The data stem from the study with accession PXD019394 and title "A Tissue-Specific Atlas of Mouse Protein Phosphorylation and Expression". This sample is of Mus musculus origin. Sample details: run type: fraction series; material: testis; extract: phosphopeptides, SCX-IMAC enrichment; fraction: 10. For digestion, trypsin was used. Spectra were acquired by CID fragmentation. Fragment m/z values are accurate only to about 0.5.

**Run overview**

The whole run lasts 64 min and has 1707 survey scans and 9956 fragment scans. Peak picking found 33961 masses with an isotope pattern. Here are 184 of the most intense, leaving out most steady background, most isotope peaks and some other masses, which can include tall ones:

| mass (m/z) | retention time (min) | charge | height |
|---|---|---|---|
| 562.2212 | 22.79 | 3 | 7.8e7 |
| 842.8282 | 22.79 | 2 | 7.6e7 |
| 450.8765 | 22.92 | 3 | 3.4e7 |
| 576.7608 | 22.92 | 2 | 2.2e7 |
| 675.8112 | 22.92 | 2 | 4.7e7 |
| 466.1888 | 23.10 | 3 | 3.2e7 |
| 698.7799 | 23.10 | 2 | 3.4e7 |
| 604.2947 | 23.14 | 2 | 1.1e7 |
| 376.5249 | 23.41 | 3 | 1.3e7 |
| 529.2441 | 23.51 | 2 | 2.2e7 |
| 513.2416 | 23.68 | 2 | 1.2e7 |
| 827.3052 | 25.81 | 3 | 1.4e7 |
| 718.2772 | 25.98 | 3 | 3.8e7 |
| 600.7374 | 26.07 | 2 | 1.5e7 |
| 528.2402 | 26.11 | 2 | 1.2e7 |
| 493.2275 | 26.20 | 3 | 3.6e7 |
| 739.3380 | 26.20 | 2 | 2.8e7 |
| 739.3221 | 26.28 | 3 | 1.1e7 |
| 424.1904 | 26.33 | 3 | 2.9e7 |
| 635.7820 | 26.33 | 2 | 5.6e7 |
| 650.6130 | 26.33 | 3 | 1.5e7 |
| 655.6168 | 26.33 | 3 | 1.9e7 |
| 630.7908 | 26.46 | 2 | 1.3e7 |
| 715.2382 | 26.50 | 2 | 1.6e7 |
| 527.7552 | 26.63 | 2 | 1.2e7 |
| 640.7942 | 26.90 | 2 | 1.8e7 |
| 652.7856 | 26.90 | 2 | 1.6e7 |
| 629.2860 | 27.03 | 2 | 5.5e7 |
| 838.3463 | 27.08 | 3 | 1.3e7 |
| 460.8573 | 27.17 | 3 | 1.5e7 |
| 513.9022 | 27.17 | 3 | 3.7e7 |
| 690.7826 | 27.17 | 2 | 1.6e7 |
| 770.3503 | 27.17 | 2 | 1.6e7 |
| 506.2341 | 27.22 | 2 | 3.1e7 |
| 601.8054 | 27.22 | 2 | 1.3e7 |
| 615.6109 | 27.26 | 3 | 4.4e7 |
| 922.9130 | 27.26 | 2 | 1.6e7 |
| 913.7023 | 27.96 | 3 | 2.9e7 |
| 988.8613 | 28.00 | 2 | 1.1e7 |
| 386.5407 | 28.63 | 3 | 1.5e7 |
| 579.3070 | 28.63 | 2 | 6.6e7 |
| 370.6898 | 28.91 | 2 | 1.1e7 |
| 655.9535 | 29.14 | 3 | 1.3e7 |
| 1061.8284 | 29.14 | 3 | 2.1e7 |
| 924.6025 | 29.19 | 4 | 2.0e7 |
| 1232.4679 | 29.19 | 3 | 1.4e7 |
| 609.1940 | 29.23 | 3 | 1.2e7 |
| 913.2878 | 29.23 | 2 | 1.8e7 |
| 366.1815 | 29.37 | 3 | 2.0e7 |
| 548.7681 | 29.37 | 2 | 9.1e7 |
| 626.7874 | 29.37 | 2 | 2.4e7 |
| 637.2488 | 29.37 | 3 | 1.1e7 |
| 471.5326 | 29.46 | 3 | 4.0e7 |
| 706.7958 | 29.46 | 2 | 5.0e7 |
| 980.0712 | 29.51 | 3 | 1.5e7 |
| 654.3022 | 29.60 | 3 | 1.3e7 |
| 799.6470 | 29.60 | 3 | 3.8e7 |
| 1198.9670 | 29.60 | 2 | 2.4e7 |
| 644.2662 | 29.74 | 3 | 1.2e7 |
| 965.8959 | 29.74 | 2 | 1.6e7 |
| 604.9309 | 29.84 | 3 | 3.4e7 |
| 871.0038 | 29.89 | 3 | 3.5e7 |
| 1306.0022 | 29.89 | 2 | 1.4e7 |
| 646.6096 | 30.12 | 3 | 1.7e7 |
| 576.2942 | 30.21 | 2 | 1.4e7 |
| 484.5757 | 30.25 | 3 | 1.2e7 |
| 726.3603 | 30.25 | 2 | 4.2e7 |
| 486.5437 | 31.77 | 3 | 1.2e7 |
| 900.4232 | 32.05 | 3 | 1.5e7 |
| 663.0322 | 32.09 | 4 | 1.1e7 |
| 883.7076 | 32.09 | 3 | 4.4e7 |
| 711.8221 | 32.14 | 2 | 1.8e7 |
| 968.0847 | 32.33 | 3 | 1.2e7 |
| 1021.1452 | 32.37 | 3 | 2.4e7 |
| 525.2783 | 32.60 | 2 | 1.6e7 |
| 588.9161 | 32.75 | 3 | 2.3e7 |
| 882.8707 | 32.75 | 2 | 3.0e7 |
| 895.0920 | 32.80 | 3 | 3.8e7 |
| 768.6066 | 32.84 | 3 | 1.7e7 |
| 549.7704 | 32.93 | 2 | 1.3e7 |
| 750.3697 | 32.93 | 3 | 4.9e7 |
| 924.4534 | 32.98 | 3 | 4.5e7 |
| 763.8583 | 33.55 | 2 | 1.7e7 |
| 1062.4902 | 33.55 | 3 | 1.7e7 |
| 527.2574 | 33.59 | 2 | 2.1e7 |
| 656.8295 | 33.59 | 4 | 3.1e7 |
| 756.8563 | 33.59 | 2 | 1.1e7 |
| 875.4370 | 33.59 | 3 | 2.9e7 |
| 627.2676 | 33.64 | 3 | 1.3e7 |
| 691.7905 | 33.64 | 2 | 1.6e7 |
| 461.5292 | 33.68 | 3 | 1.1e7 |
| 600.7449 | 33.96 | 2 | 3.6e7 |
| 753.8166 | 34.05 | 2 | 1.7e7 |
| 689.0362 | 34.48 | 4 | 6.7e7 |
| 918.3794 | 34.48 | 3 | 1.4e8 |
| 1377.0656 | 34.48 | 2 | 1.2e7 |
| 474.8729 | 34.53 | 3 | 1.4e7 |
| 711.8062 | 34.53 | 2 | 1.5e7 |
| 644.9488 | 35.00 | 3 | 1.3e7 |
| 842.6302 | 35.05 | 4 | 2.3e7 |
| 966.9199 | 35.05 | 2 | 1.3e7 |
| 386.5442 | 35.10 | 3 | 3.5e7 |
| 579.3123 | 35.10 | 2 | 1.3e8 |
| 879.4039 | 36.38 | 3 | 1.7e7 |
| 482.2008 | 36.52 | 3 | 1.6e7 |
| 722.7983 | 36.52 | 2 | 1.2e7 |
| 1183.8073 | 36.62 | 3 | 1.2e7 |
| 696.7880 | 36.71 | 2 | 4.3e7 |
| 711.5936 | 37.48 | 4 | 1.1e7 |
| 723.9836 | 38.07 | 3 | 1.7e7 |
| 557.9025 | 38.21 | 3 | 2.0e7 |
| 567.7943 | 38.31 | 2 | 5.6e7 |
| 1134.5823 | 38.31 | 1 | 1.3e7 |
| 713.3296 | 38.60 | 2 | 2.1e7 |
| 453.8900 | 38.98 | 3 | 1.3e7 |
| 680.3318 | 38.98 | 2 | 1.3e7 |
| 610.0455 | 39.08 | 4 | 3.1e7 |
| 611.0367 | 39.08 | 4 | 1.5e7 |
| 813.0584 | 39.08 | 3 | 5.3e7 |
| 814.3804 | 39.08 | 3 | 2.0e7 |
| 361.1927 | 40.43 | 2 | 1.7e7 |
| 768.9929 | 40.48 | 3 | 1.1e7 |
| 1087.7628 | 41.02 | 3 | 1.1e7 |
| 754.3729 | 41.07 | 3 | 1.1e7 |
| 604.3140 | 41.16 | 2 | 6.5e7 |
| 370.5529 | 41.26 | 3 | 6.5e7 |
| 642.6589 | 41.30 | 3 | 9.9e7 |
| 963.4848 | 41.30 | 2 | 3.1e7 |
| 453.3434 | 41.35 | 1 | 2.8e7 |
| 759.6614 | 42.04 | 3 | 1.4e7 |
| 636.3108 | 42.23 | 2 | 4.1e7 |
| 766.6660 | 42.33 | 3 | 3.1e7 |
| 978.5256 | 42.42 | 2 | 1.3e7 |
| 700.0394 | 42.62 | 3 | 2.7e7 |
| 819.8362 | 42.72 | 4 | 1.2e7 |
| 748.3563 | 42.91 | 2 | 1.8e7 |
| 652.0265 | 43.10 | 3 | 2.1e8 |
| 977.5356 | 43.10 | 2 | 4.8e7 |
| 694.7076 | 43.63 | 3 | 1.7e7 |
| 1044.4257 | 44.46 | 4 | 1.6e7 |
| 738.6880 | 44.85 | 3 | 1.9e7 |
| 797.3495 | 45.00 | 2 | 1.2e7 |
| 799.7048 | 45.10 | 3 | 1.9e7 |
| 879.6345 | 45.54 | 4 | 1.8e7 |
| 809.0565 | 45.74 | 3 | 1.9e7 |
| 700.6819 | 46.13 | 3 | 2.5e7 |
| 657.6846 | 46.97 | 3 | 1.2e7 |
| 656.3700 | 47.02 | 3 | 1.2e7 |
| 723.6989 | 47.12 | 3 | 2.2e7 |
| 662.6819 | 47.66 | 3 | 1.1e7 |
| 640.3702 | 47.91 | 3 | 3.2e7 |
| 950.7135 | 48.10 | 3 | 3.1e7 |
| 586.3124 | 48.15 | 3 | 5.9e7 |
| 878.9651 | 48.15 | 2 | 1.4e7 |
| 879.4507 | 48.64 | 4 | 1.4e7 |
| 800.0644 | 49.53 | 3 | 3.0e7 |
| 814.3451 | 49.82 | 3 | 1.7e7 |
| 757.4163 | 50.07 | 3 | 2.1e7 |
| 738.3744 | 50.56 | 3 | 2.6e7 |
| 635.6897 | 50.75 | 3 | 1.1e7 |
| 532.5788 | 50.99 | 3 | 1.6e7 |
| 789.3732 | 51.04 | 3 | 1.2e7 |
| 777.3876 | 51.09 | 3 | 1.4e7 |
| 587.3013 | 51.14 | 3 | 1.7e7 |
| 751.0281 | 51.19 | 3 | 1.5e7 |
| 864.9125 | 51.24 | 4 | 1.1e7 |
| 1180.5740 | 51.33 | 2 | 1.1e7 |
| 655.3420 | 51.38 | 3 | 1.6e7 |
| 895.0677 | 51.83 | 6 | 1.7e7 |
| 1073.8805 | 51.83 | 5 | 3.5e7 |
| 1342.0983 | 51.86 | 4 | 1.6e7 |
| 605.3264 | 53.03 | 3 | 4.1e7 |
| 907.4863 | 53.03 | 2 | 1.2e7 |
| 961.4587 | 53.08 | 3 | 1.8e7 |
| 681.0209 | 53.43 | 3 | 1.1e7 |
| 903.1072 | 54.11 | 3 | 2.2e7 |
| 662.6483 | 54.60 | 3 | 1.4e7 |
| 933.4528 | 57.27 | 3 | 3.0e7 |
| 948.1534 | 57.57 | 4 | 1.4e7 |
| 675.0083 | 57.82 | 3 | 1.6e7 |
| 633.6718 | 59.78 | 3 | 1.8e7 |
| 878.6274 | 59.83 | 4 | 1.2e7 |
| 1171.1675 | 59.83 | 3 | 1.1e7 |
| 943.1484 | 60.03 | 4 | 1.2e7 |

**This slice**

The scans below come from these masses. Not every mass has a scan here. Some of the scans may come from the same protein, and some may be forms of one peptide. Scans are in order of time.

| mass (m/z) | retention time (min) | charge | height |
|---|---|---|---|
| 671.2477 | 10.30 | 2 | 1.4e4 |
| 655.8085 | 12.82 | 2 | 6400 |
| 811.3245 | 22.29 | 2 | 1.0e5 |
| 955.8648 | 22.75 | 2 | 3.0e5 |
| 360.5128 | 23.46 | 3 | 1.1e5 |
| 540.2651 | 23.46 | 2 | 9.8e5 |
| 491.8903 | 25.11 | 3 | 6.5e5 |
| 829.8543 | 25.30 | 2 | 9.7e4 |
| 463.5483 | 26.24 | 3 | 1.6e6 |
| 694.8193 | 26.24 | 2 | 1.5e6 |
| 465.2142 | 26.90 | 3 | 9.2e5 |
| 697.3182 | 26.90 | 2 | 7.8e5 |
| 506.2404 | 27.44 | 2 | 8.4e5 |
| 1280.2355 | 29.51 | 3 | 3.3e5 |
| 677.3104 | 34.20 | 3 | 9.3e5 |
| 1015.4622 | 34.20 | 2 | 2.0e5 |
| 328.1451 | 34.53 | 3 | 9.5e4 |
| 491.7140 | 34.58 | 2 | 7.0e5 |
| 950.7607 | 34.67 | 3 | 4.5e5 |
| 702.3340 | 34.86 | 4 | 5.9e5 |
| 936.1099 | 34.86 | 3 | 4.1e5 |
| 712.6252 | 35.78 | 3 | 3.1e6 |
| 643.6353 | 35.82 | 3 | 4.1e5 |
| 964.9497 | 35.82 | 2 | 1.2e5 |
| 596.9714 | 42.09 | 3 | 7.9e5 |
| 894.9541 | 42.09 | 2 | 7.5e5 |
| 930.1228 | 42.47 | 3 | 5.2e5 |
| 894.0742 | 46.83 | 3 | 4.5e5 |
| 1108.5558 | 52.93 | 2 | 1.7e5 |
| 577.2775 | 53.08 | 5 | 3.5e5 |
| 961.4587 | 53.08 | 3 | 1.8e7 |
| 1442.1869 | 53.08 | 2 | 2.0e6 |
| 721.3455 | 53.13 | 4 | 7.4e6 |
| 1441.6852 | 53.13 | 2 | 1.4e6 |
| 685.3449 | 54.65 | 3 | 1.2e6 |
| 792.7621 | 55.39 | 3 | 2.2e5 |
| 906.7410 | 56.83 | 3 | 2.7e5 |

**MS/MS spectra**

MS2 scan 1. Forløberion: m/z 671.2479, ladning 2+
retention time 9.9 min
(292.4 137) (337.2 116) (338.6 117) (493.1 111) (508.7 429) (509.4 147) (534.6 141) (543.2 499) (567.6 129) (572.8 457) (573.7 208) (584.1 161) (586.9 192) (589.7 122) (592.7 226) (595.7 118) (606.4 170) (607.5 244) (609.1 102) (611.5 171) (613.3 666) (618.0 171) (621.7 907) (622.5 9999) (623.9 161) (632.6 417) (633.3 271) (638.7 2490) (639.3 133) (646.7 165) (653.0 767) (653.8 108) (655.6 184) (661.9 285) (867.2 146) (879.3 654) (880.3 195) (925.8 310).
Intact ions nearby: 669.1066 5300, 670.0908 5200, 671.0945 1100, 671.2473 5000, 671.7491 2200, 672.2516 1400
Possible sequences:
1. SAS[Phospho]HPGSC[Carbamidomethyl]SSER (more likely than not, 75%)
2. S[Phospho]ASHPGSC[Carbamidomethyl]SSER (less likely, 15%)
Localization is not certain.
Protein: Pleckstrin homology domain-containing family A member 3 (Plekha3, Q9ERS4)
Fragment ions under the best match: 622.5 = parent-H3PO4^2+; 638.7 = y5; 879.3 = y8; 508.7 = y9^2+; 880.3 = y8 iso1

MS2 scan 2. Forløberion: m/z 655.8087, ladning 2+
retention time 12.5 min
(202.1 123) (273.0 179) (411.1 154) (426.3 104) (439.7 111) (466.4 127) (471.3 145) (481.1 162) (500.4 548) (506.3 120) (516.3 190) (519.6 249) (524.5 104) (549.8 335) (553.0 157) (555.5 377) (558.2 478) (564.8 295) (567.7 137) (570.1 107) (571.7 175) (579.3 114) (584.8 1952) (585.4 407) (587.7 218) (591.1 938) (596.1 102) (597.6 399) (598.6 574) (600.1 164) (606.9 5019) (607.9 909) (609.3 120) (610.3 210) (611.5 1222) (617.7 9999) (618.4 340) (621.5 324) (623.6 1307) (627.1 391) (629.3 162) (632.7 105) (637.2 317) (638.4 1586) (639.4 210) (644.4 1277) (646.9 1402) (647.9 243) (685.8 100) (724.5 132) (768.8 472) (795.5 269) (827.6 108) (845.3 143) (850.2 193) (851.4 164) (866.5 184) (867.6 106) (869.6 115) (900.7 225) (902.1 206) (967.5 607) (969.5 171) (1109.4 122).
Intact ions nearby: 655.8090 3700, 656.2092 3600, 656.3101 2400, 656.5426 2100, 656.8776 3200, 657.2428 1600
Possible sequences:
1. SNAATAANKAS[Phospho]PK (almost certain, 98%)
Protein: UPF0711 protein C18orf21 homolog (Q5XFZ0)
Fragment ions: 606.9 = parent-H3PO4^2+; 646.9 = parent-H2O^2+; 967.5 = y9; 555.5 = y11^2+; 795.5 = y7; 900.7 = b10; 610.3 = y5; 969.5 = b11-H3PO4; 869.6 = y9-H3PO4

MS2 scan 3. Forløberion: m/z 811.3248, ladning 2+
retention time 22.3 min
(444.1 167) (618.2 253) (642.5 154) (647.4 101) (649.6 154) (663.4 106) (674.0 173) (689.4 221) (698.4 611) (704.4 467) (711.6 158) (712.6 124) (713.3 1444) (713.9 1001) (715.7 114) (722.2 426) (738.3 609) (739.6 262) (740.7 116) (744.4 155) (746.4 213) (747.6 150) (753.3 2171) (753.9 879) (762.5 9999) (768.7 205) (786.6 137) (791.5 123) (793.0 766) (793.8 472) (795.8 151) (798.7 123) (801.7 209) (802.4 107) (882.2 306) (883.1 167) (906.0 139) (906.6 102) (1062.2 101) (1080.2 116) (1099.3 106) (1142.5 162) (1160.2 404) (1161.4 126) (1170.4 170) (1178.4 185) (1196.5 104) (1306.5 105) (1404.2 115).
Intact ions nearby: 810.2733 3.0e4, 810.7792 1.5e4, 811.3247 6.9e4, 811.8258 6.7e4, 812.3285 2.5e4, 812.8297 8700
Possible sequences: not identified

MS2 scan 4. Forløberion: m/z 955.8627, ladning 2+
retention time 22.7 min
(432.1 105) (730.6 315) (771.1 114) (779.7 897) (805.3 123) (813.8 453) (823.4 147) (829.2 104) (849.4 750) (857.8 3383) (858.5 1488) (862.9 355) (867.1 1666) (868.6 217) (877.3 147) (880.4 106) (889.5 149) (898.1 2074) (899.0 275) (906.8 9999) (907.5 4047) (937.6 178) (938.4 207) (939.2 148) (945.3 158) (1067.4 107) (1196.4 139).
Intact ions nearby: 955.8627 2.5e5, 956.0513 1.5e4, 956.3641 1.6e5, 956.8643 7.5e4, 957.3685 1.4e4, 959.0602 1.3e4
Possible sequences:
1. SVS[Phospho]HGS[Phospho]NHAQNAEEQR (more likely than not, 80%)
2. S[Phospho]VSHGS[Phospho]NHAQNAEEQR (less likely, 15%)
Localization is not certain.
Protein: Protein PRRC2C (Prrc2c, Q3TLH4)
Fragment ions under the best match: 906.8 = parent-H3PO4^2+; 779.7 = y13^2+; 813.8 = y14-H3PO4^2+; 862.9 = y14^2+; 730.6 = y13-H3PO4^2+; 938.4 = a8; 939.2 = b9-H3PO4; 1067.4 = b10-H3PO4

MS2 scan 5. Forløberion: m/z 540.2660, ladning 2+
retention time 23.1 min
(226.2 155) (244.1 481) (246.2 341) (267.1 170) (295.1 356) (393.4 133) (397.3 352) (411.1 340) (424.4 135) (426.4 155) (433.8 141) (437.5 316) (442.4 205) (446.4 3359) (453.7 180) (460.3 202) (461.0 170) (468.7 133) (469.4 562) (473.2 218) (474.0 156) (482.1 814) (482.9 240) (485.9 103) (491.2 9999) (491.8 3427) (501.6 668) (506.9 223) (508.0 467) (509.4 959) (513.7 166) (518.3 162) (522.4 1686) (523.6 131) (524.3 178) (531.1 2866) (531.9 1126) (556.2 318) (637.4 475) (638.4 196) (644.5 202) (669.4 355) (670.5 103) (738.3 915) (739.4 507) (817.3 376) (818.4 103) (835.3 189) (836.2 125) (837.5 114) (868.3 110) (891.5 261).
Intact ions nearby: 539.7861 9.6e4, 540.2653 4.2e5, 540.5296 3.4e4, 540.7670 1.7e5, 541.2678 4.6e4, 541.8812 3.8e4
Possible sequences:
1. TSPNRLS[Phospho]PK (almost certain, 99%)
Protein: Zinc phosphodiesterase ELAC protein 2 (Elac2, Q80Y81)
Fragment ions: 491.2 = parent-H3PO4^2+; 446.4 = y7^2+; 531.1 = parent-H2O^2+; 738.3 = b7-H3PO4; 739.4 = b7-H3PO4 iso1; 244.1 = y2; 669.4 = b6; 397.3 = y7-H3PO4^2+; 411.1 = y3; 556.2 = b5; 891.5 = y7; 835.3 = b8-H3PO4; 670.5 = b6 iso1

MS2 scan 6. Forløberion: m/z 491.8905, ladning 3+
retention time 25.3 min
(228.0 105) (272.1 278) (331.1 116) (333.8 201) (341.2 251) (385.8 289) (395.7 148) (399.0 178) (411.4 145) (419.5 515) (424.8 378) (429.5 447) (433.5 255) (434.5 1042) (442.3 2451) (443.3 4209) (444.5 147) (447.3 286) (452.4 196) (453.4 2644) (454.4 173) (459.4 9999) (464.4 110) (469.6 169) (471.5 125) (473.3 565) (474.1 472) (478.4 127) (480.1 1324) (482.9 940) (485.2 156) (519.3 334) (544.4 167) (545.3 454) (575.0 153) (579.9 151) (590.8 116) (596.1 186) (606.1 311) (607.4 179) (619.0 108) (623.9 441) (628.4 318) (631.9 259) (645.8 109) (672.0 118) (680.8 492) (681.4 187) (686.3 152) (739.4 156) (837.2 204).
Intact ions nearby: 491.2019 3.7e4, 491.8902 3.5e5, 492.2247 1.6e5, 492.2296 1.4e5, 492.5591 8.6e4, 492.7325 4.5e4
Possible sequences:
1. LNRSDS[Phospho]DSSTLAK (more likely than not, 75%)
2. LNRSDSDS[Phospho]STLAK (less likely, 15%)
3. LNRS[Phospho]DSDSSTLAK (less likely, 5%)
Localization is not certain.
Protein: Protein WWC2 (Wwc2, Q6NXJ0)
Fragment ions under the best match: 459.4 = parent-H3PO4^3+; 443.3 = a4; 453.4 = y9-H3PO4^2+ or b4-H2O; 434.5 = b7^2+; 680.8 = y12^2+; 429.5 = b8-H3PO4^2+; 623.9 = y11^2+; 519.3 = y5; 385.8 = b7-H3PO4^2+; 631.9 = y12-H3PO4^2+

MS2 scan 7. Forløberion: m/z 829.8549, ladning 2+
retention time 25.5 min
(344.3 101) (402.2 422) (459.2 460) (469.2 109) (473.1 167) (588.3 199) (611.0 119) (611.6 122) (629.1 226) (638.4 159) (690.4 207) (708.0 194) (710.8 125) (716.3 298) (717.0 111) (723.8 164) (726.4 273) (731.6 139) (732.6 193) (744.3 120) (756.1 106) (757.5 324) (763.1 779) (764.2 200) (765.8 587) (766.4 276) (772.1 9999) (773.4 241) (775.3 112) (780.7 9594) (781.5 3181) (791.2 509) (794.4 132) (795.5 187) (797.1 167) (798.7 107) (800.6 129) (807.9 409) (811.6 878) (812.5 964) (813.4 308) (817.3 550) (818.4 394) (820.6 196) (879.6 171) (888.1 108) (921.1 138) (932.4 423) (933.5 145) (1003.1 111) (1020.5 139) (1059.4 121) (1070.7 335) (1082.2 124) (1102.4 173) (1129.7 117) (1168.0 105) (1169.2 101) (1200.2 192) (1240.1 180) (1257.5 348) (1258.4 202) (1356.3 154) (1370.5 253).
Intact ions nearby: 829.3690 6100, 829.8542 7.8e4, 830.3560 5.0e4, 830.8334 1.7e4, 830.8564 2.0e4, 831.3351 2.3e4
Possible sequences:
1. KGTDASS[Phospho]DTQEAVNR (more likely than not, 65%)
2. KGTDAS[Phospho]SDTQEAVNR (less likely, 35%)
Localization is not certain.
Protein: DNA-directed RNA polymerase I subunit RPA34 (Polr1g, Q76KJ5)
Fragment ions under the best match: 780.7 = parent-H3PO4^2+; 765.8 = y14^2+; 817.3 = y7; 459.2 = y4; 932.4 = y8; 402.2 = b4; 1257.5 = y11; 716.3 = y6; 1370.5 = b13; 1258.4 = y11 iso1; 1102.4 = b11-H3PO4; 933.5 = y8 iso1; 744.3 = b8-H3PO4

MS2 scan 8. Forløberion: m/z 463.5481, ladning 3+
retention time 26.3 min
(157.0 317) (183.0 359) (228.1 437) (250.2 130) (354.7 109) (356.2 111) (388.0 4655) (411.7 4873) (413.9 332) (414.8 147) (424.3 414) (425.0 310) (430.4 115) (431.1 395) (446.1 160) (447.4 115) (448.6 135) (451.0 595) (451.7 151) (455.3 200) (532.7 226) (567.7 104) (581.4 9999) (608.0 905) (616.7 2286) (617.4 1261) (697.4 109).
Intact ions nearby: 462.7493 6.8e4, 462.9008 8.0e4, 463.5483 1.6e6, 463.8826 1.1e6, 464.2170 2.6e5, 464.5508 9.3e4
Possible sequences:
1. GVAPADS[Phospho]PDAPRR (almost certain, 99%)
Protein: Ankyrin repeat and IBR domain-containing protein 1 (Ankib1, Q6ZPS6)
Fragment ions: 581.4 = y10^2+; 411.7 = y11^3+; 388.0 = y10^3+ or b8^2+; 616.7 = y11^2+; 608.0 = b12^2+ or y11-H2O^2+; 228.1 = b3

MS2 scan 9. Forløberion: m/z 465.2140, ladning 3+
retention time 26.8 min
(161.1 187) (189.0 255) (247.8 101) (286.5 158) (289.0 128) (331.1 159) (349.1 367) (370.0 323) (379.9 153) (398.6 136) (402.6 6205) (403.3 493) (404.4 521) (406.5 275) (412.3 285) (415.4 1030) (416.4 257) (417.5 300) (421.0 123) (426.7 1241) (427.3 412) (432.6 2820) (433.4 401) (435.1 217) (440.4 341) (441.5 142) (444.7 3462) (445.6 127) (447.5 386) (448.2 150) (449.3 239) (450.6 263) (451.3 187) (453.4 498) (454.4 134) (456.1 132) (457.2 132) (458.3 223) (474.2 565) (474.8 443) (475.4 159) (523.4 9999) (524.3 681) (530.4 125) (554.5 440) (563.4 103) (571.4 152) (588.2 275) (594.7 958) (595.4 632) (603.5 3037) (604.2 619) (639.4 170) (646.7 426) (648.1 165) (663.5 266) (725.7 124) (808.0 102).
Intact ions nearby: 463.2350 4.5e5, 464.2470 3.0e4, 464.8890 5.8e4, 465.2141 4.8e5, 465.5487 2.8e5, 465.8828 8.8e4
Possible sequences:
1. TSC[Carbamidomethyl]PPLS[Phospho]PGKGGR (almost certain, 99%)
Protein: BTB/POZ domain-containing protein KCTD19 (Kctd19, Q562E2)
Fragment ions: 523.4 = y10^2+; 402.6 = y11^3+; 603.5 = y11^2+; 432.6 = parent-H3PO4^3+; 426.7 = y8^2+; 594.7 = y11-NH3^2+ or y11-H2O^2+; 646.7 = y12^2+; 349.1 = b3; 440.4 = b9-H3PO4^2+; 189.0 = b2

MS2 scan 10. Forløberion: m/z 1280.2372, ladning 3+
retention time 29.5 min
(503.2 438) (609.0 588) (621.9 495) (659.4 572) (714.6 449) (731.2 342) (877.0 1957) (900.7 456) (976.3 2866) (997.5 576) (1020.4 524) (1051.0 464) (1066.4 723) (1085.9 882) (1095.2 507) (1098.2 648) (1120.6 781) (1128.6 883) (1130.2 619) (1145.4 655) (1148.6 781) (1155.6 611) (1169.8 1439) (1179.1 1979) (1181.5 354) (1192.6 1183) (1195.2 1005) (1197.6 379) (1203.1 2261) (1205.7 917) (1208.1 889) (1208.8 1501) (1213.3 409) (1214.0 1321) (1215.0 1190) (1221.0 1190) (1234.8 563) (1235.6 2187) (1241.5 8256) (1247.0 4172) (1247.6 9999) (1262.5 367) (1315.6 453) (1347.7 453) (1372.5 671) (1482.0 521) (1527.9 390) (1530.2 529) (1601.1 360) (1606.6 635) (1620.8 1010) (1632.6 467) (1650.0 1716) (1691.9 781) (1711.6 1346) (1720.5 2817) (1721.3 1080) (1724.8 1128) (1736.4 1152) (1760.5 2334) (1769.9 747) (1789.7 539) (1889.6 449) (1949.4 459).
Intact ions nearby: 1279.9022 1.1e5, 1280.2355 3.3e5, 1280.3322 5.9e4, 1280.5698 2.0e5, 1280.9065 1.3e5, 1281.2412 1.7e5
Possible sequences:
1. AKPAAQSEEETATS[Phospho]PAAS[Phospho]PTPQSAERSPSQEPSAPGK picked at isotope +1 (more likely than not, 70%)
2. AKPAAQS[Phospho]EEETATSPAAS[Phospho]PTPQSAERSPSQEPSAPGK picked at isotope +1 (less likely, 5%)
Localization is not certain.
Protein: Eukaryotic translation initiation factor 3 subunit B (Eif3b, Q8JZQ9), if the peptide is right
Fragment ions under the best match: 1247.6 = parent-H3PO4^3+; 976.3 = y19^2+; 1720.5 = b34-H3PO4^2+; 1760.5 = b34-H2O^2+; 1179.1 = y23^2+; 877.0 = y17^2+; 1650.0 = b16; 1724.8 = b33-H2O^2+; 1372.5 = b27-H3PO4^2+; 1130.2 = y23-H3PO4^2+; 997.5 = y10; 1482.0 = b14; 900.7 = y9; 1527.9 = y15

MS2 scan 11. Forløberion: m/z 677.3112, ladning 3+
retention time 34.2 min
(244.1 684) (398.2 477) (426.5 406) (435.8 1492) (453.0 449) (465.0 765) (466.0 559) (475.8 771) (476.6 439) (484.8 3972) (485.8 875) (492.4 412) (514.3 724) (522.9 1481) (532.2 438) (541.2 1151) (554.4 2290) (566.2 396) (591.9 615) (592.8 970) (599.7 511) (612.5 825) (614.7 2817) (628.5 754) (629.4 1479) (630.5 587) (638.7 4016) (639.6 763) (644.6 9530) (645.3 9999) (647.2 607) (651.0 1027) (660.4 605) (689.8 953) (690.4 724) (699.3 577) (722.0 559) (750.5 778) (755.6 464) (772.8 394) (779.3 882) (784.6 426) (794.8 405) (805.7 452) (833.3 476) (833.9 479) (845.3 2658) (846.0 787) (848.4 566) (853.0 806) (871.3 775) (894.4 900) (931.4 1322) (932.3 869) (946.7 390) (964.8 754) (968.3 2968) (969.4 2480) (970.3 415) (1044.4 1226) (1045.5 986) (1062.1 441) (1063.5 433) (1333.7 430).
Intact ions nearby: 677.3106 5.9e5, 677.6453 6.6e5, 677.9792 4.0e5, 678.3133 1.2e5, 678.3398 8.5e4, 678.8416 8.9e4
Possible sequences:
1. RIQS[Phospho]SPVTLPGDKC[Carbamidomethyl]S[Phospho]PK (highly likely, 85%)
2. RIQSS[Phospho]PVTLPGDKC[Carbamidomethyl]S[Phospho]PK (less likely, 15%)
Localization is not certain.
Protein: Kinesin-like protein KIF24 (Kif24, Q6NWW5)
Fragment ions under the best match: 644.6 = parent-H3PO4^3+; 484.8 = y8^2+; 968.3 = y8; 845.3 = b15-H3PO4^2+; 554.4 = b5-H3PO4; 435.8 = y8-H3PO4^2+; 522.9 = b9-H2O^2+; 931.4 = b8-H2O; 1044.4 = b9-H2O; 541.2 = y9^2+; 1045.5 = b9-H2O iso1; 592.8 = y11-H3PO4^2+ or y16-H3PO4^3+; 689.8 = y12^2+; 894.4 = b15^2+; 932.3 = b8-H2O iso1; 750.5 = b7-H3PO4; 871.3 = y7; 244.1 = y2; 591.9 = y10^2+; 699.3 = y5; 848.4 = b7; 398.2 = b3; 492.4 = y9-H3PO4^2+; 426.5 = b8-H3PO4^2+

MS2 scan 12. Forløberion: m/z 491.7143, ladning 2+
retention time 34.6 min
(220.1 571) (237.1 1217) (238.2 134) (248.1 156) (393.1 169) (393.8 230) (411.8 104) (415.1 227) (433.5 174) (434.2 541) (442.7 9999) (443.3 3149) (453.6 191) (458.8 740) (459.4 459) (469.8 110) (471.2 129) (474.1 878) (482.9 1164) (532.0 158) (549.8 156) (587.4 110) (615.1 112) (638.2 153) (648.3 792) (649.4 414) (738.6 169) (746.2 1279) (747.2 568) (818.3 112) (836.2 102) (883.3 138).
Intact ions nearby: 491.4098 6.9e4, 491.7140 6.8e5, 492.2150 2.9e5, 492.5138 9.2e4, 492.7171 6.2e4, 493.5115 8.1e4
Possible sequences:
1. VHMT[Phospho]WTK (almost certain, 98%)
Protein: Solute carrier family 12 member 6 (Slc12a6, Q924N4)
Fragment ions: 442.7 = parent-H3PO4^2+; 746.2 = y5; 237.1 = b2; 482.9 = parent-H2O^2+; 648.3 = y5-H3PO4; 220.1 = b2-NH3; 747.2 = y5 iso1; 434.2 = y3; 649.4 = y5-H3PO4 iso1; 248.1 = y2

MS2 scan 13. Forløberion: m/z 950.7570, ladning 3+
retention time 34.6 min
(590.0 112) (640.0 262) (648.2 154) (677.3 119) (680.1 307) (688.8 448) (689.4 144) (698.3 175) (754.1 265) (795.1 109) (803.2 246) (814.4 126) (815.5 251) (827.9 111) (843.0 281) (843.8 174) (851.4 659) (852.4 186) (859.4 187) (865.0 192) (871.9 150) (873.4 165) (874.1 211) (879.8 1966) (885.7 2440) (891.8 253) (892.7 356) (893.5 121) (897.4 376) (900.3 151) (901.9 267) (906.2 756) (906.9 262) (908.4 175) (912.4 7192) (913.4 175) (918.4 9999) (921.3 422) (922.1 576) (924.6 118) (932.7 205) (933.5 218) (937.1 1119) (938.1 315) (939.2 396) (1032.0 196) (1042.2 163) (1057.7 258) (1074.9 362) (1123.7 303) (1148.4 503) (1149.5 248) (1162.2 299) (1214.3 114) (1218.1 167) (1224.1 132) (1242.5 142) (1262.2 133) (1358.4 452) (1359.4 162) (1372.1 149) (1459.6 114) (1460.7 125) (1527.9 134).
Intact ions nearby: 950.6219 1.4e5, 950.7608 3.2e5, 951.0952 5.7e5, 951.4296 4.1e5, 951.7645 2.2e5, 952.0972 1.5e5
Possible sequences:
1. LREQGTES[Phospho]RSST[Phospho]PLPTVSSSAENTR (less likely, 20%)
2. LREQGTES[Phospho]RSS[Phospho]TPLPTVSSSAENTR (less likely, 15%)
3. LREQGTES[Phospho]RS[Phospho]STPLPTVSSSAENTR (less likely, 15%)
4. LREQGTESRS[Phospho]ST[Phospho]PLPTVSSSAENTR (less likely, 10%)
Localization is not certain.
Protein: Lamina-associated polypeptide 2, isoforms beta/delta/epsilon/gamma (Tmpo, Q61029), if the peptide is right
Fragment ions under the best match: 918.4 = parent-H3PO4^3+; 1148.4 = y11; 1358.4 = y13; 901.9 = b16-H3PO4^2+; 1149.5 = y11 iso1; 803.2 = b14-H3PO4^2+; 1359.4 = y13 iso1

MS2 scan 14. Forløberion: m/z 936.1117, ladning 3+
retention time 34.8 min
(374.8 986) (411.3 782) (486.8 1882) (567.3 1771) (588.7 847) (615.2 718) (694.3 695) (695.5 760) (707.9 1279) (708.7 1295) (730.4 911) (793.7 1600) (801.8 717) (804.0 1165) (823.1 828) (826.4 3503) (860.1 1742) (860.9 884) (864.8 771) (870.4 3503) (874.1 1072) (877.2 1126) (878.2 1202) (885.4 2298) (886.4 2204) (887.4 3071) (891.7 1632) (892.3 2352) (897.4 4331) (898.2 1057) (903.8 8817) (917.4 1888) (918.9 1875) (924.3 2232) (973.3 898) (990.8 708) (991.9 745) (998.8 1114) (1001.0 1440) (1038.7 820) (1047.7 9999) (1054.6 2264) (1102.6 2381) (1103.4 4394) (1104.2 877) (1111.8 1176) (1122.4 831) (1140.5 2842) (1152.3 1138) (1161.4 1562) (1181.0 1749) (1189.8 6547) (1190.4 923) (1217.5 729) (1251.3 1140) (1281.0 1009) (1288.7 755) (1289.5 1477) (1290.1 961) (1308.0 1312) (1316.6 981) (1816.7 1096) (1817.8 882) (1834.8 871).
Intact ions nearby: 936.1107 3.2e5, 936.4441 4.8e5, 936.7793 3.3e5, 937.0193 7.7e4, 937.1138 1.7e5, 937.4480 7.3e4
Possible sequences:
1. EVTVGVQPQVRPETGQEPS[Phospho]PPHSDR (highly likely, 95%)
Protein: Proline-rich protein 15 (Prr15, Q9D1T5)
Fragment ions: 1047.7 = y18^2+; 903.8 = parent-H3PO4^3+; 1189.8 = y21^2+; 826.4 = y22^3+; 887.4 = y24-H2O^3+; 1140.5 = y21-H3PO4^2+; 1102.6 = y19-H2O^2+; 885.4 = y15^2+; 486.8 = y8^2+; 567.3 = b6-H2O; 1161.4 = y20^2+; 1289.5 = y23^2+ or y12-H3PO4; 1001.0 = b19-H3PO4^2+; 878.2 = b24^3+; 1111.8 = y19^2+; 998.8 = y18-H3PO4^2+ or y17^2+; 1316.6 = b24^2+; 1834.8 = b17; 411.3 = b4-H2O; 695.5 = b7-H2O; 615.2 = y10^2+; 694.3 = y12^2+

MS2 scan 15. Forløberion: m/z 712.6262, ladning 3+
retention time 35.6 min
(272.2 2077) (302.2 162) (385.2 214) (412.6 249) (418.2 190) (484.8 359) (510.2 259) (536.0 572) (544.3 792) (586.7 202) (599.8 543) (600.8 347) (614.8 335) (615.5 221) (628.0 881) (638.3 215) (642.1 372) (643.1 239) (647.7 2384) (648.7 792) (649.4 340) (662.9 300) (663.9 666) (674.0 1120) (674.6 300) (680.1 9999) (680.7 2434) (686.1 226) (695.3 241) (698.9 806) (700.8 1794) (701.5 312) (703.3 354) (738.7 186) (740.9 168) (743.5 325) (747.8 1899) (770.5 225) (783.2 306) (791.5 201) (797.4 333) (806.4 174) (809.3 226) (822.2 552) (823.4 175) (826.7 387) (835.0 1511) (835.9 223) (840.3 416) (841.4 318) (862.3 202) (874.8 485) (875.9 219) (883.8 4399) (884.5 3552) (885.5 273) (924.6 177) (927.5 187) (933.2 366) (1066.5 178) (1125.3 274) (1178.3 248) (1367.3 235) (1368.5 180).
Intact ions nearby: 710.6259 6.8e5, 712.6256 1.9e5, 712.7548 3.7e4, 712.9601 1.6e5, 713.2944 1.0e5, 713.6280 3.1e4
Possible sequences:
1. SSSRGS[Phospho]PTPEWDMKAS[Phospho]PR (about even, 45%)
2. S[Phospho]SSRGSPTPEWDMKAS[Phospho]PR (less likely, 20%)
3. SS[Phospho]SRGSPTPEWDMKAS[Phospho]PR (less likely, 15%)
4. SSS[Phospho]RGSPTPEWDMKAS[Phospho]PR (less likely, 15%)
Localization is not certain.
Protein: Kinesin-like protein KIF24 (Kif24, Q6NWW5)
Fragment ions under the best match: 680.1 = parent-H3PO4^3+; 883.8 = b16-H3PO4^2+; 884.5 = y7; 272.2 = y2; 747.8 = y12^2+; 700.8 = b13-H3PO4^2+; 698.9 = y12-H3PO4^2+; 544.3 = b6-H3PO4; 599.8 = y10-H3PO4^2+; 840.3 = b8; 642.1 = b6; 484.8 = b10-H3PO4^2+; 885.5 = y7 iso1; 510.2 = y4; 1367.3 = b12; 638.3 = y5; 385.2 = y6^2+; 418.2 = b4; 1368.5 = b12 iso1; 1066.5 = b10

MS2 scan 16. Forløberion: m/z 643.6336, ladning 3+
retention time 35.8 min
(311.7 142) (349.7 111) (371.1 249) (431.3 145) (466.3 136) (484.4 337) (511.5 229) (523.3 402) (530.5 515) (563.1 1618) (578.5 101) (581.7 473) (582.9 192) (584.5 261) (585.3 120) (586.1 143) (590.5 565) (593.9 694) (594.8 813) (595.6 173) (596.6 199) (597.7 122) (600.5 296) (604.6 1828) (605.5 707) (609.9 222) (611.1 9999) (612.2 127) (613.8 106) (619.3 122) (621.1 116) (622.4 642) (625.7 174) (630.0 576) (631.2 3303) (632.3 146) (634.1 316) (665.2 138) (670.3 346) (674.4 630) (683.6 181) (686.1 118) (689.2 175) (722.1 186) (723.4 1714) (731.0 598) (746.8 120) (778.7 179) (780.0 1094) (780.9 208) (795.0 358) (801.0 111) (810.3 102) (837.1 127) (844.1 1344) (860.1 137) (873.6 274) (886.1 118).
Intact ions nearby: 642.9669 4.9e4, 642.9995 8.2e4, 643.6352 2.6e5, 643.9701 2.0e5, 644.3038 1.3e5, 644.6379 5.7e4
Possible sequences:
1. IEKIGEGT[Phospho]Y[Phospho]GVVYKGR (almost certain, 98%)
Protein: Cyclin-dependent kinase 1 (Cdk1, P11440)
Fragment ions: 611.1 = parent-H3PO4^3+; 723.4 = y12^2+; 563.1 = y14^3+; 844.1 = y14^2+; 780.0 = y13^2+; 622.4 = y5; 674.4 = y12-H3PO4^2+; 731.0 = y13-H3PO4^2+; 795.0 = y14-H3PO4^2+; 670.3 = b6; 484.4 = b4; 371.1 = b3; 511.5 = y8^2+

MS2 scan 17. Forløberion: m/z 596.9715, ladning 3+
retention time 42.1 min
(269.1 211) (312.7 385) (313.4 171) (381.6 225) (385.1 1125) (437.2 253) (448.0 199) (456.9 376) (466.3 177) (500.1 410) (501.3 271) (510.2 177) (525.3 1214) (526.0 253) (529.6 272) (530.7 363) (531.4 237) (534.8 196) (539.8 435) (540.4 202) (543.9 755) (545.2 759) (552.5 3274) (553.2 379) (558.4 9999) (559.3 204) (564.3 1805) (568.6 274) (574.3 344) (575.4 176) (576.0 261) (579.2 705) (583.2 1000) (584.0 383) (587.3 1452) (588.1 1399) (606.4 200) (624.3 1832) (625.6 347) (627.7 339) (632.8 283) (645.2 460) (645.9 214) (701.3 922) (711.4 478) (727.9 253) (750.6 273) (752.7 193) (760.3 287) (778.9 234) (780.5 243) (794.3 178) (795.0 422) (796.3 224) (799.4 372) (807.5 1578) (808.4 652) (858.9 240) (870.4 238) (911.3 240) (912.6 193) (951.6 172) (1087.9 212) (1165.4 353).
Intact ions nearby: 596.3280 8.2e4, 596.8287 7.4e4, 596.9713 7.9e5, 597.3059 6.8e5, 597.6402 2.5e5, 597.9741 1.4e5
Possible sequences:
1. RIPSAVSS[Phospho]PLNSPLDR (almost certain, 98%)
Protein: Nuclear pore complex protein Nup153 (Nup153, E9Q3G8)
Fragment ions: 552.5 = b11-H3PO4^2+; 624.3 = b6; 564.3 = parent-H3PO4^3+; 587.3 = y5; 525.3 = b5; 385.1 = y3-H2O; 583.2 = y10^2+; 701.3 = y6; 711.4 = b7; 539.8 = y9^2+; 312.7 = b6^2+; 1165.4 = y10; 760.3 = y14^2+; 632.8 = y11^2+; 750.6 = b14^2+; 437.2 = b4-NH3; 780.5 = b8-H3PO4; 606.4 = b6-H2O

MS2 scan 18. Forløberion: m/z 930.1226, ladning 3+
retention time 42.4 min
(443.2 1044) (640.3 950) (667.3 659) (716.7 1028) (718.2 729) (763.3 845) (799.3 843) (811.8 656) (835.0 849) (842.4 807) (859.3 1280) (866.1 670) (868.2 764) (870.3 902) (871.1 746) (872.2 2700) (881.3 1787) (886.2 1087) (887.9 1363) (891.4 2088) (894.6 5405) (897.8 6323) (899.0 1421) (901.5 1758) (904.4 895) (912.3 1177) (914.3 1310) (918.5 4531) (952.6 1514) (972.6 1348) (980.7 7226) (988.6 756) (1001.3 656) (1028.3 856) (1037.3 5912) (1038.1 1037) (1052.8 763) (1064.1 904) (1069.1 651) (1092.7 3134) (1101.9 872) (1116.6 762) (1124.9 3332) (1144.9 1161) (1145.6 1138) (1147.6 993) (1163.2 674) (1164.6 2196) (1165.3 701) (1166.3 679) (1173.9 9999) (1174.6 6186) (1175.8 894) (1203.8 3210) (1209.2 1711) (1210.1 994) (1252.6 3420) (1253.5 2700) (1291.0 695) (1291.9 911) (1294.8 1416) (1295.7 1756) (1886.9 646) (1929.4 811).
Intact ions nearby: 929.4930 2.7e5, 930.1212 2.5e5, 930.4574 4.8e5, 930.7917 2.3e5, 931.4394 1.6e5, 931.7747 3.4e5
Possible sequences:
1. VGQSAGSELGDGSLSEVGNAALKHT[Phospho]PVK (more likely than not, 70%)
2. VGQSAGSELGDGSLS[Phospho]EVGNAALKHTPVK (less likely, 20%)
3. VGQSAGSELGDGS[Phospho]LSEVGNAALKHTPVK (less likely, 10%)
Localization is not certain.
Protein: Mybl1 protein (Mybl1, Q3ZB50)
Fragment ions under the best match: 1173.9 = y23^2+; 980.7 = y19^2+; 897.8 = parent-H3PO4^3+; 1037.3 = y20^2+; 894.6 = y17^2+; 1252.6 = y25^2+; 1203.8 = y25-H3PO4^2+; 1092.7 = y21-H2O^2+; 1164.6 = y23-H2O^2+; 1209.2 = y24^2+; 1144.9 = y22^2+; 443.2 = b5; 1101.9 = y21^2+; 1052.8 = y21-H3PO4^2+; 866.1 = y16^2+; 1001.3 = b11; 1886.9 = b21

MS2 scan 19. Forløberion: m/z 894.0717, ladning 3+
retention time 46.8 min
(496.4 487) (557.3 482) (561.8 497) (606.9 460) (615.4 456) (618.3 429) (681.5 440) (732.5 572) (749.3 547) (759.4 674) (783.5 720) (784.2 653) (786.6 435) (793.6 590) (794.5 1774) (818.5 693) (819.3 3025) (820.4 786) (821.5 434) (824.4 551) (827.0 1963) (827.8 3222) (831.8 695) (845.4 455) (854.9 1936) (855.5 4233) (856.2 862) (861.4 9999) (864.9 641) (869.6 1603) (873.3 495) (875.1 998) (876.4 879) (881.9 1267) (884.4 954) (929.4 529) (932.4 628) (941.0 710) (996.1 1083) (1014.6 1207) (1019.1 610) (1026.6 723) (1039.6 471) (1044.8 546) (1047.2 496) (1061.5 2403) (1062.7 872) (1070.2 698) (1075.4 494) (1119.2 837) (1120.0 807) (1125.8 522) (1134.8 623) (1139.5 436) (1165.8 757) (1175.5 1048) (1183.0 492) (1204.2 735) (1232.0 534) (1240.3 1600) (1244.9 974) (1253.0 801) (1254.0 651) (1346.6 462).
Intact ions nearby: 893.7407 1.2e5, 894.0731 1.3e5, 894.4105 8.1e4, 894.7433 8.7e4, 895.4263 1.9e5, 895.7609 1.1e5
Possible sequences:
1. SLLENDQLLSHSS[Phospho]QDLSSDAFHR picked at isotope +1 (less likely, 35%)
2. SLLENDQLLSHS[Phospho]SQDLSSDAFHR picked at isotope +1 (less likely, 30%)
3. SLLENDQLLS[Phospho]HSSQDLSSDAFHR picked at isotope +1 (less likely, 25%)
4. SLLENDQLLSHS[Phospho]SQ[Deamidated]DLSSDAFHR (less likely, 5%)
Protein: Tuftelin-interacting protein 11 (Tfip11, Q9ERA6)
Fragment ions under the best match: 861.4 = parent-H3PO4^3+; 827.8 = y14^2+; 819.3 = y7; 1240.3 = y21^2+; 881.9 = b16-H3PO4^2+; 1175.5 = y10; 1119.2 = y19^2+; 1253.0 = b22^2+; 820.4 = y7 iso1; 1204.2 = b22-H3PO4^2+; 1070.2 = y19-H3PO4^2+; 932.4 = y8; 1134.8 = y20-H3PO4^2+; 732.5 = y6; 1075.4 = b19^2+; 557.3 = b5

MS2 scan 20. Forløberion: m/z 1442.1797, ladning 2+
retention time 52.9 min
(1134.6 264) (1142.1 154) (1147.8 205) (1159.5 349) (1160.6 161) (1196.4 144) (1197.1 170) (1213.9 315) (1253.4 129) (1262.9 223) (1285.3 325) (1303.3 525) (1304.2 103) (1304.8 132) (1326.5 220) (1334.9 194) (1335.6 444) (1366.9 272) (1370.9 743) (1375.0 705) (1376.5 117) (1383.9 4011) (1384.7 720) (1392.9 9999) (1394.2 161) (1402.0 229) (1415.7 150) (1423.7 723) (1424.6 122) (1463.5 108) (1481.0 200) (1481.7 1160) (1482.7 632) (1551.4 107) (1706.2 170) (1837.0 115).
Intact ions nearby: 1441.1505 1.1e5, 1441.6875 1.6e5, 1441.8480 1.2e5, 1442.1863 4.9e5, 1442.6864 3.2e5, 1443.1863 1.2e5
Possible sequences:
1. DKDDQEWESTS[Phospho]PPKPTVFISGVIAR picked at isotope +1 (less likely, 35%)
2. DKDDQEWES[Phospho]TSPPKPTVFISGVIAR picked at isotope +1 (less likely, 5%)
Localization is not certain.
Protein: Death-associated protein 1 (Dap, Q91XC8), if the peptide is right
Fragment ions under the best match: 1392.9 = parent-H3PO4^2+; 1383.9 = y24^2+; 1481.7 = y14; 1482.7 = y14 iso1; 1303.3 = b11-H3PO4; 1159.5 = y11; 1366.9 = y13-H2O; 1160.6 = y11 iso1; 1304.2 = b11-H3PO4 iso1

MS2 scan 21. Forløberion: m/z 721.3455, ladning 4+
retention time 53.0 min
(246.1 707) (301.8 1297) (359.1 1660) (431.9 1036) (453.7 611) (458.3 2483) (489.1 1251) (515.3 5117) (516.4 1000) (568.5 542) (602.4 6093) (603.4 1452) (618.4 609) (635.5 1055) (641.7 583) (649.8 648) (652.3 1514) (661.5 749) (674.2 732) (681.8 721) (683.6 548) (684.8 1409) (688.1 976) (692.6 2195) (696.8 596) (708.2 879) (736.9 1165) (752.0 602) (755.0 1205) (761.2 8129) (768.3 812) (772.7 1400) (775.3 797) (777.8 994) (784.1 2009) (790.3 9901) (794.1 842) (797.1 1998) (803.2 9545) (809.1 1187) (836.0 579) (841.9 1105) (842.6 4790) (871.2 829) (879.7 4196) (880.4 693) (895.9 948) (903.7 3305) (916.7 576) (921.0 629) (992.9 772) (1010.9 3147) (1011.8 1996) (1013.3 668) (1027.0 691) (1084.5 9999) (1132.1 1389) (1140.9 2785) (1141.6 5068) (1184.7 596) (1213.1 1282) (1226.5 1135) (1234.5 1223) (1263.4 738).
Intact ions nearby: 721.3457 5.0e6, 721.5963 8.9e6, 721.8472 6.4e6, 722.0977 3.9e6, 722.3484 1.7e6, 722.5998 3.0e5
Possible sequences:
1. DKDDQEWESTS[Phospho]PPKPTVFISGVIAR (highly likely, 85%)
2. DKDDQEWESTSPPKPT[Phospho]VFISGVIAR (less likely, 5%)
3. DKDDQEWES[Phospho]TSPPKPTVFISGVIAR (less likely, 5%)
Localization is not certain.
Protein: Death-associated protein 1 (Dap, Q91XC8)
Fragment ions under the best match: 1084.5 = b18^2+; 790.3 = b20^3+; 761.2 = y20^3+ or b19^3+; 602.4 = y6; 515.3 = y5; 879.7 = b23^3+; 903.7 = b24^3+; 1010.9 = b17^2+; 1140.9 = b19^2+ or y20^2+; 458.3 = y4; 359.1 = b3 or y3; 652.3 = b11-H3PO4^2+; 603.4 = y6 iso1; 1132.1 = b19-H2O^2+ or y20-H2O^2+; 301.8 = b5^2+ or y6^2+; 1213.1 = b21^2+; 1234.5 = b10; 635.5 = y12-H2O^2+ or b16-H2O^3+; 431.9 = y8^2+; 516.4 = y5 iso1; 246.1 = y2; 1184.7 = b20^2+

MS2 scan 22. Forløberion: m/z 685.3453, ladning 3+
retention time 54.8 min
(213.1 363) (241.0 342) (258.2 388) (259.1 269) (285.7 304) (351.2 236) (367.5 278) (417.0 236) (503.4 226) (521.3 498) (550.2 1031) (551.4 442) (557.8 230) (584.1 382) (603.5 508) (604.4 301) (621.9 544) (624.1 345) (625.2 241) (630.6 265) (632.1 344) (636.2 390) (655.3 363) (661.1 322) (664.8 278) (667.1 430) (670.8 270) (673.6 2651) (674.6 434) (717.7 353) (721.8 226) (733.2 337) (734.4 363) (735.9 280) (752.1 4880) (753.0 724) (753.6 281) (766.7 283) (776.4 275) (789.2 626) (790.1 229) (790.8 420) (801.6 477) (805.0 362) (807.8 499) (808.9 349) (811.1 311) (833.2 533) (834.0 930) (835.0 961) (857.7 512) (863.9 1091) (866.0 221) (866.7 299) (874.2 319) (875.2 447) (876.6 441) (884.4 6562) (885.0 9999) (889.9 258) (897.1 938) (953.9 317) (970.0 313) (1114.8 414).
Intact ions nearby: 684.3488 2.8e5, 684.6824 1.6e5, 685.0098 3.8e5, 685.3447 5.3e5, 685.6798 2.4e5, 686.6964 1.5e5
Possible sequences:
1. WVTYFNKPDIDAWELR picked at isotope +1 (highly likely, 90%)
Fragment ions: 884.4 = y14^2+; 752.1 = y12^2+; 550.2 = b4; 834.0 = y13^2+; 621.9 = y10^2+; 603.5 = y4; 551.4 = b4 iso1; 1114.8 = y9

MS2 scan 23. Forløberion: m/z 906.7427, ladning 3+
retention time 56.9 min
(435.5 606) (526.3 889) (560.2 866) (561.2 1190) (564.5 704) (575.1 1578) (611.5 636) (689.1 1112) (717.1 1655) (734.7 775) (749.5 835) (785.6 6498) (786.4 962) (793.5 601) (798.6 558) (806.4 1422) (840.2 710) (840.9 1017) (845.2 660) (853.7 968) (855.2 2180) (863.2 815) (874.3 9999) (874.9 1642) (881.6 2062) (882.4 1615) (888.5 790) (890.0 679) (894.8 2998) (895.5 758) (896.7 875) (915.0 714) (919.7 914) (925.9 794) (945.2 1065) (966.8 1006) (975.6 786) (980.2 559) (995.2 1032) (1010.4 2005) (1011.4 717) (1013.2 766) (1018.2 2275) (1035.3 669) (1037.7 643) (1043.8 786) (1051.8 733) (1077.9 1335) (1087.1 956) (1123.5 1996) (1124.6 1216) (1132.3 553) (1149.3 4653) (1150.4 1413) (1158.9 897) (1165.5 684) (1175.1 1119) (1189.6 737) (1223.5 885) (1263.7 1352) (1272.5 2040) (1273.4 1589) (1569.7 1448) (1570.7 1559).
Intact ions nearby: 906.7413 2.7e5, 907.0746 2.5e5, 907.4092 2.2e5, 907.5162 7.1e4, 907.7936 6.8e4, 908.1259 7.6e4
Possible sequences:
1. DSES[Phospho]PRHFIPADYLESTEEFIR (about even, 60%)
2. DS[Phospho]ESPRHFIPADYLESTEEFIR (less likely, 30%)
Localization is not certain.
Protein: Isoform 2 of Sorbin and SH3 domain-containing protein 1 (Sorbs1, Q62417-2) (or a close relative)
Fragment ions under the best match: 874.3 = parent-H3PO4^3+; 785.6 = y13^2+; 1149.3 = b9; 855.2 = b14^2+; 1272.5 = b21^2+; 1010.4 = y8; 1123.5 = y9; 717.1 = b12^2+; 575.1 = b10-H3PO4^2+ or b9^2+; 1570.7 = y13 iso1; 1569.7 = y13; 806.4 = b14-H3PO4^2+; 1150.4 = b9 iso1; 1263.7 = b21-H2O^2+; 1077.9 = b18^2+; 1124.6 = y9 iso1; 919.7 = b15^2+; 526.3 = b9-H3PO4^2+; 1223.5 = b21-H3PO4^2+; 749.5 = b13-H3PO4^2+; 1011.4 = y8 iso1; 798.6 = b13^2+

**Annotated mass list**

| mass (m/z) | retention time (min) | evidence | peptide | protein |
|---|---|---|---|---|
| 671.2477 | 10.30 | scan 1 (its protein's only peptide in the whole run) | SAS[Phospho]HPGSC[Carbamidomethyl]SSER (site uncertain) | Plekha3 (rests on one peptide) |
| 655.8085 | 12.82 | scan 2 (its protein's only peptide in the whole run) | SNAATAANKAS[Phospho]PK | UPF0711 protein C18orf21 homolog (Q5XFZ0) (rests on one peptide) |
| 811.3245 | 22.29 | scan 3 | unknown | - |
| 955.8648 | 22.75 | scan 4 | SVS[Phospho]HGS[Phospho]NHAQNAEEQR (site uncertain) | Prrc2c |
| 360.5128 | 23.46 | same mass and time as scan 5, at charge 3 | TSPNRLS[Phospho]PK | Elac2 |
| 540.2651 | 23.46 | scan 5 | TSPNRLS[Phospho]PK | Elac2 |
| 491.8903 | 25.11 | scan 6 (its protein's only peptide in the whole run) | LNRSDS[Phospho]DSSTLAK (site uncertain) | Wwc2 (rests on one peptide) |
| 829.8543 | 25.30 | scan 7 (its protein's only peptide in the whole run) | KGTDASS[Phospho]DTQEAVNR (site uncertain) | Polr1g (rests on one peptide) |
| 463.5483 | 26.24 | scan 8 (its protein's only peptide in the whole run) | GVAPADS[Phospho]PDAPRR | Ankib1 (rests on one peptide) |
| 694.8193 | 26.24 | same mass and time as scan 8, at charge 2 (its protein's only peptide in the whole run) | GVAPADS[Phospho]PDAPRR | Ankib1 (rests on one peptide) |
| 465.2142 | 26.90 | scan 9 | TSC[Carbamidomethyl]PPLS[Phospho]PGKGGR | Kctd19 |
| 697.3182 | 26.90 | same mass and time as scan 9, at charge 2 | TSC[Carbamidomethyl]PPLS[Phospho]PGKGGR | Kctd19 |
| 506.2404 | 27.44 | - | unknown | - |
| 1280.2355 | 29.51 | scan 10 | AKPAAQSEEETATS[Phospho]PAAS[Phospho]PTPQSAERSPSQEPSAPGK picked at isotope +1 (uncertain) | Eif3b, if the peptide is right |
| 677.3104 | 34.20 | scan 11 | RIQS[Phospho]SPVTLPGDKC[Carbamidomethyl]S[Phospho]PK (site uncertain) | Kif24 |
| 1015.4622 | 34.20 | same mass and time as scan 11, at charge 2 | RIQS[Phospho]SPVTLPGDKC[Carbamidomethyl]S[Phospho]PK (site uncertain) | Kif24 |
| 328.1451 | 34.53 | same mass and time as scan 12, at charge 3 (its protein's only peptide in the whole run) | VHMT[Phospho]WTK | Slc12a6 (rests on one peptide) |
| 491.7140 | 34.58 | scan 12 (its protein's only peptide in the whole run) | VHMT[Phospho]WTK | Slc12a6 (rests on one peptide) |
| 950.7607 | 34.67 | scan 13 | LREQGTES[Phospho]RSST[Phospho]PLPTVSSSAENTR (only a guess) | Tmpo, if the peptide is right |
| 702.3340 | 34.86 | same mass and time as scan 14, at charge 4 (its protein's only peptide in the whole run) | EVTVGVQPQVRPETGQEPS[Phospho]PPHSDR | Prr15 (rests on one peptide) |
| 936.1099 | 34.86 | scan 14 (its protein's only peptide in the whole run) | EVTVGVQPQVRPETGQEPS[Phospho]PPHSDR | Prr15 (rests on one peptide) |
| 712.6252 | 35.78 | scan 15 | SSSRGS[Phospho]PTPEWDMKAS[Phospho]PR (site uncertain) | Kif24 |
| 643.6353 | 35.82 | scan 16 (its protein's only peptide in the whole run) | IEKIGEGT[Phospho]Y[Phospho]GVVYKGR | Cdk1 (rests on one peptide) |
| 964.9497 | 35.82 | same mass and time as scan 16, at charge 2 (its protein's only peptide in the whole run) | IEKIGEGT[Phospho]Y[Phospho]GVVYKGR | Cdk1 (rests on one peptide) |
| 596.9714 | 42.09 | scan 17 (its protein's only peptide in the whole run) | RIPSAVSS[Phospho]PLNSPLDR | Nup153 (rests on one peptide) |
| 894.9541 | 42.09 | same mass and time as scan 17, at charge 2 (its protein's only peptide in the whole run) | RIPSAVSS[Phospho]PLNSPLDR | Nup153 (rests on one peptide) |
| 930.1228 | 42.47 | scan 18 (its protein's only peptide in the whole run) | VGQSAGSELGDGSLSEVGNAALKHT[Phospho]PVK (site uncertain) | Mybl1 (rests on one peptide) |
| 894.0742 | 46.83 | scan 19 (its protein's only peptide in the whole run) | SLLENDQLLSHSS[Phospho]QDLSSDAFHR picked at isotope +1 (modification uncertain) | Tfip11 (rests on one peptide) |
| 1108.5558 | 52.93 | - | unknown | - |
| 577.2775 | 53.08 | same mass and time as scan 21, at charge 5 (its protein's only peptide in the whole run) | DKDDQEWESTS[Phospho]PPKPTVFISGVIAR (site uncertain) | Dap (rests on one peptide) |
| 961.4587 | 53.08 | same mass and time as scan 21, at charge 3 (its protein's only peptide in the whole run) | DKDDQEWESTS[Phospho]PPKPTVFISGVIAR (site uncertain) | Dap (rests on one peptide) |
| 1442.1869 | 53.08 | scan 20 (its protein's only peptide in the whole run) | DKDDQEWESTS[Phospho]PPKPTVFISGVIAR picked at isotope +1 (only a guess) | Dap, if the peptide is right (rests on one peptide) |
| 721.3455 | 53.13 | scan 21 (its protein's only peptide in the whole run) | DKDDQEWESTS[Phospho]PPKPTVFISGVIAR (site uncertain) | Dap (rests on one peptide) |
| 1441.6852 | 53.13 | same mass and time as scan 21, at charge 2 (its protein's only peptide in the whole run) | DKDDQEWESTS[Phospho]PPKPTVFISGVIAR (site uncertain) | Dap (rests on one peptide) |
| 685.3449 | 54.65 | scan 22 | WVTYFNKPDIDAWELR picked at isotope +1 | - |
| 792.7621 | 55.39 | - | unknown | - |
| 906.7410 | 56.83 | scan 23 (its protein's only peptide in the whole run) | DSES[Phospho]PRHFIPADYLESTEEFIR (site uncertain) | Sorbs1 (or a close relative) (rests on one peptide) |

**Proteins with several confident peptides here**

- Scans 11 and 15: 2 peptides of Kinesin-like protein KIF24 (Kif24, Q6NWW5). These scans cover residues 565-581 and 625-642 of its 1356 residues.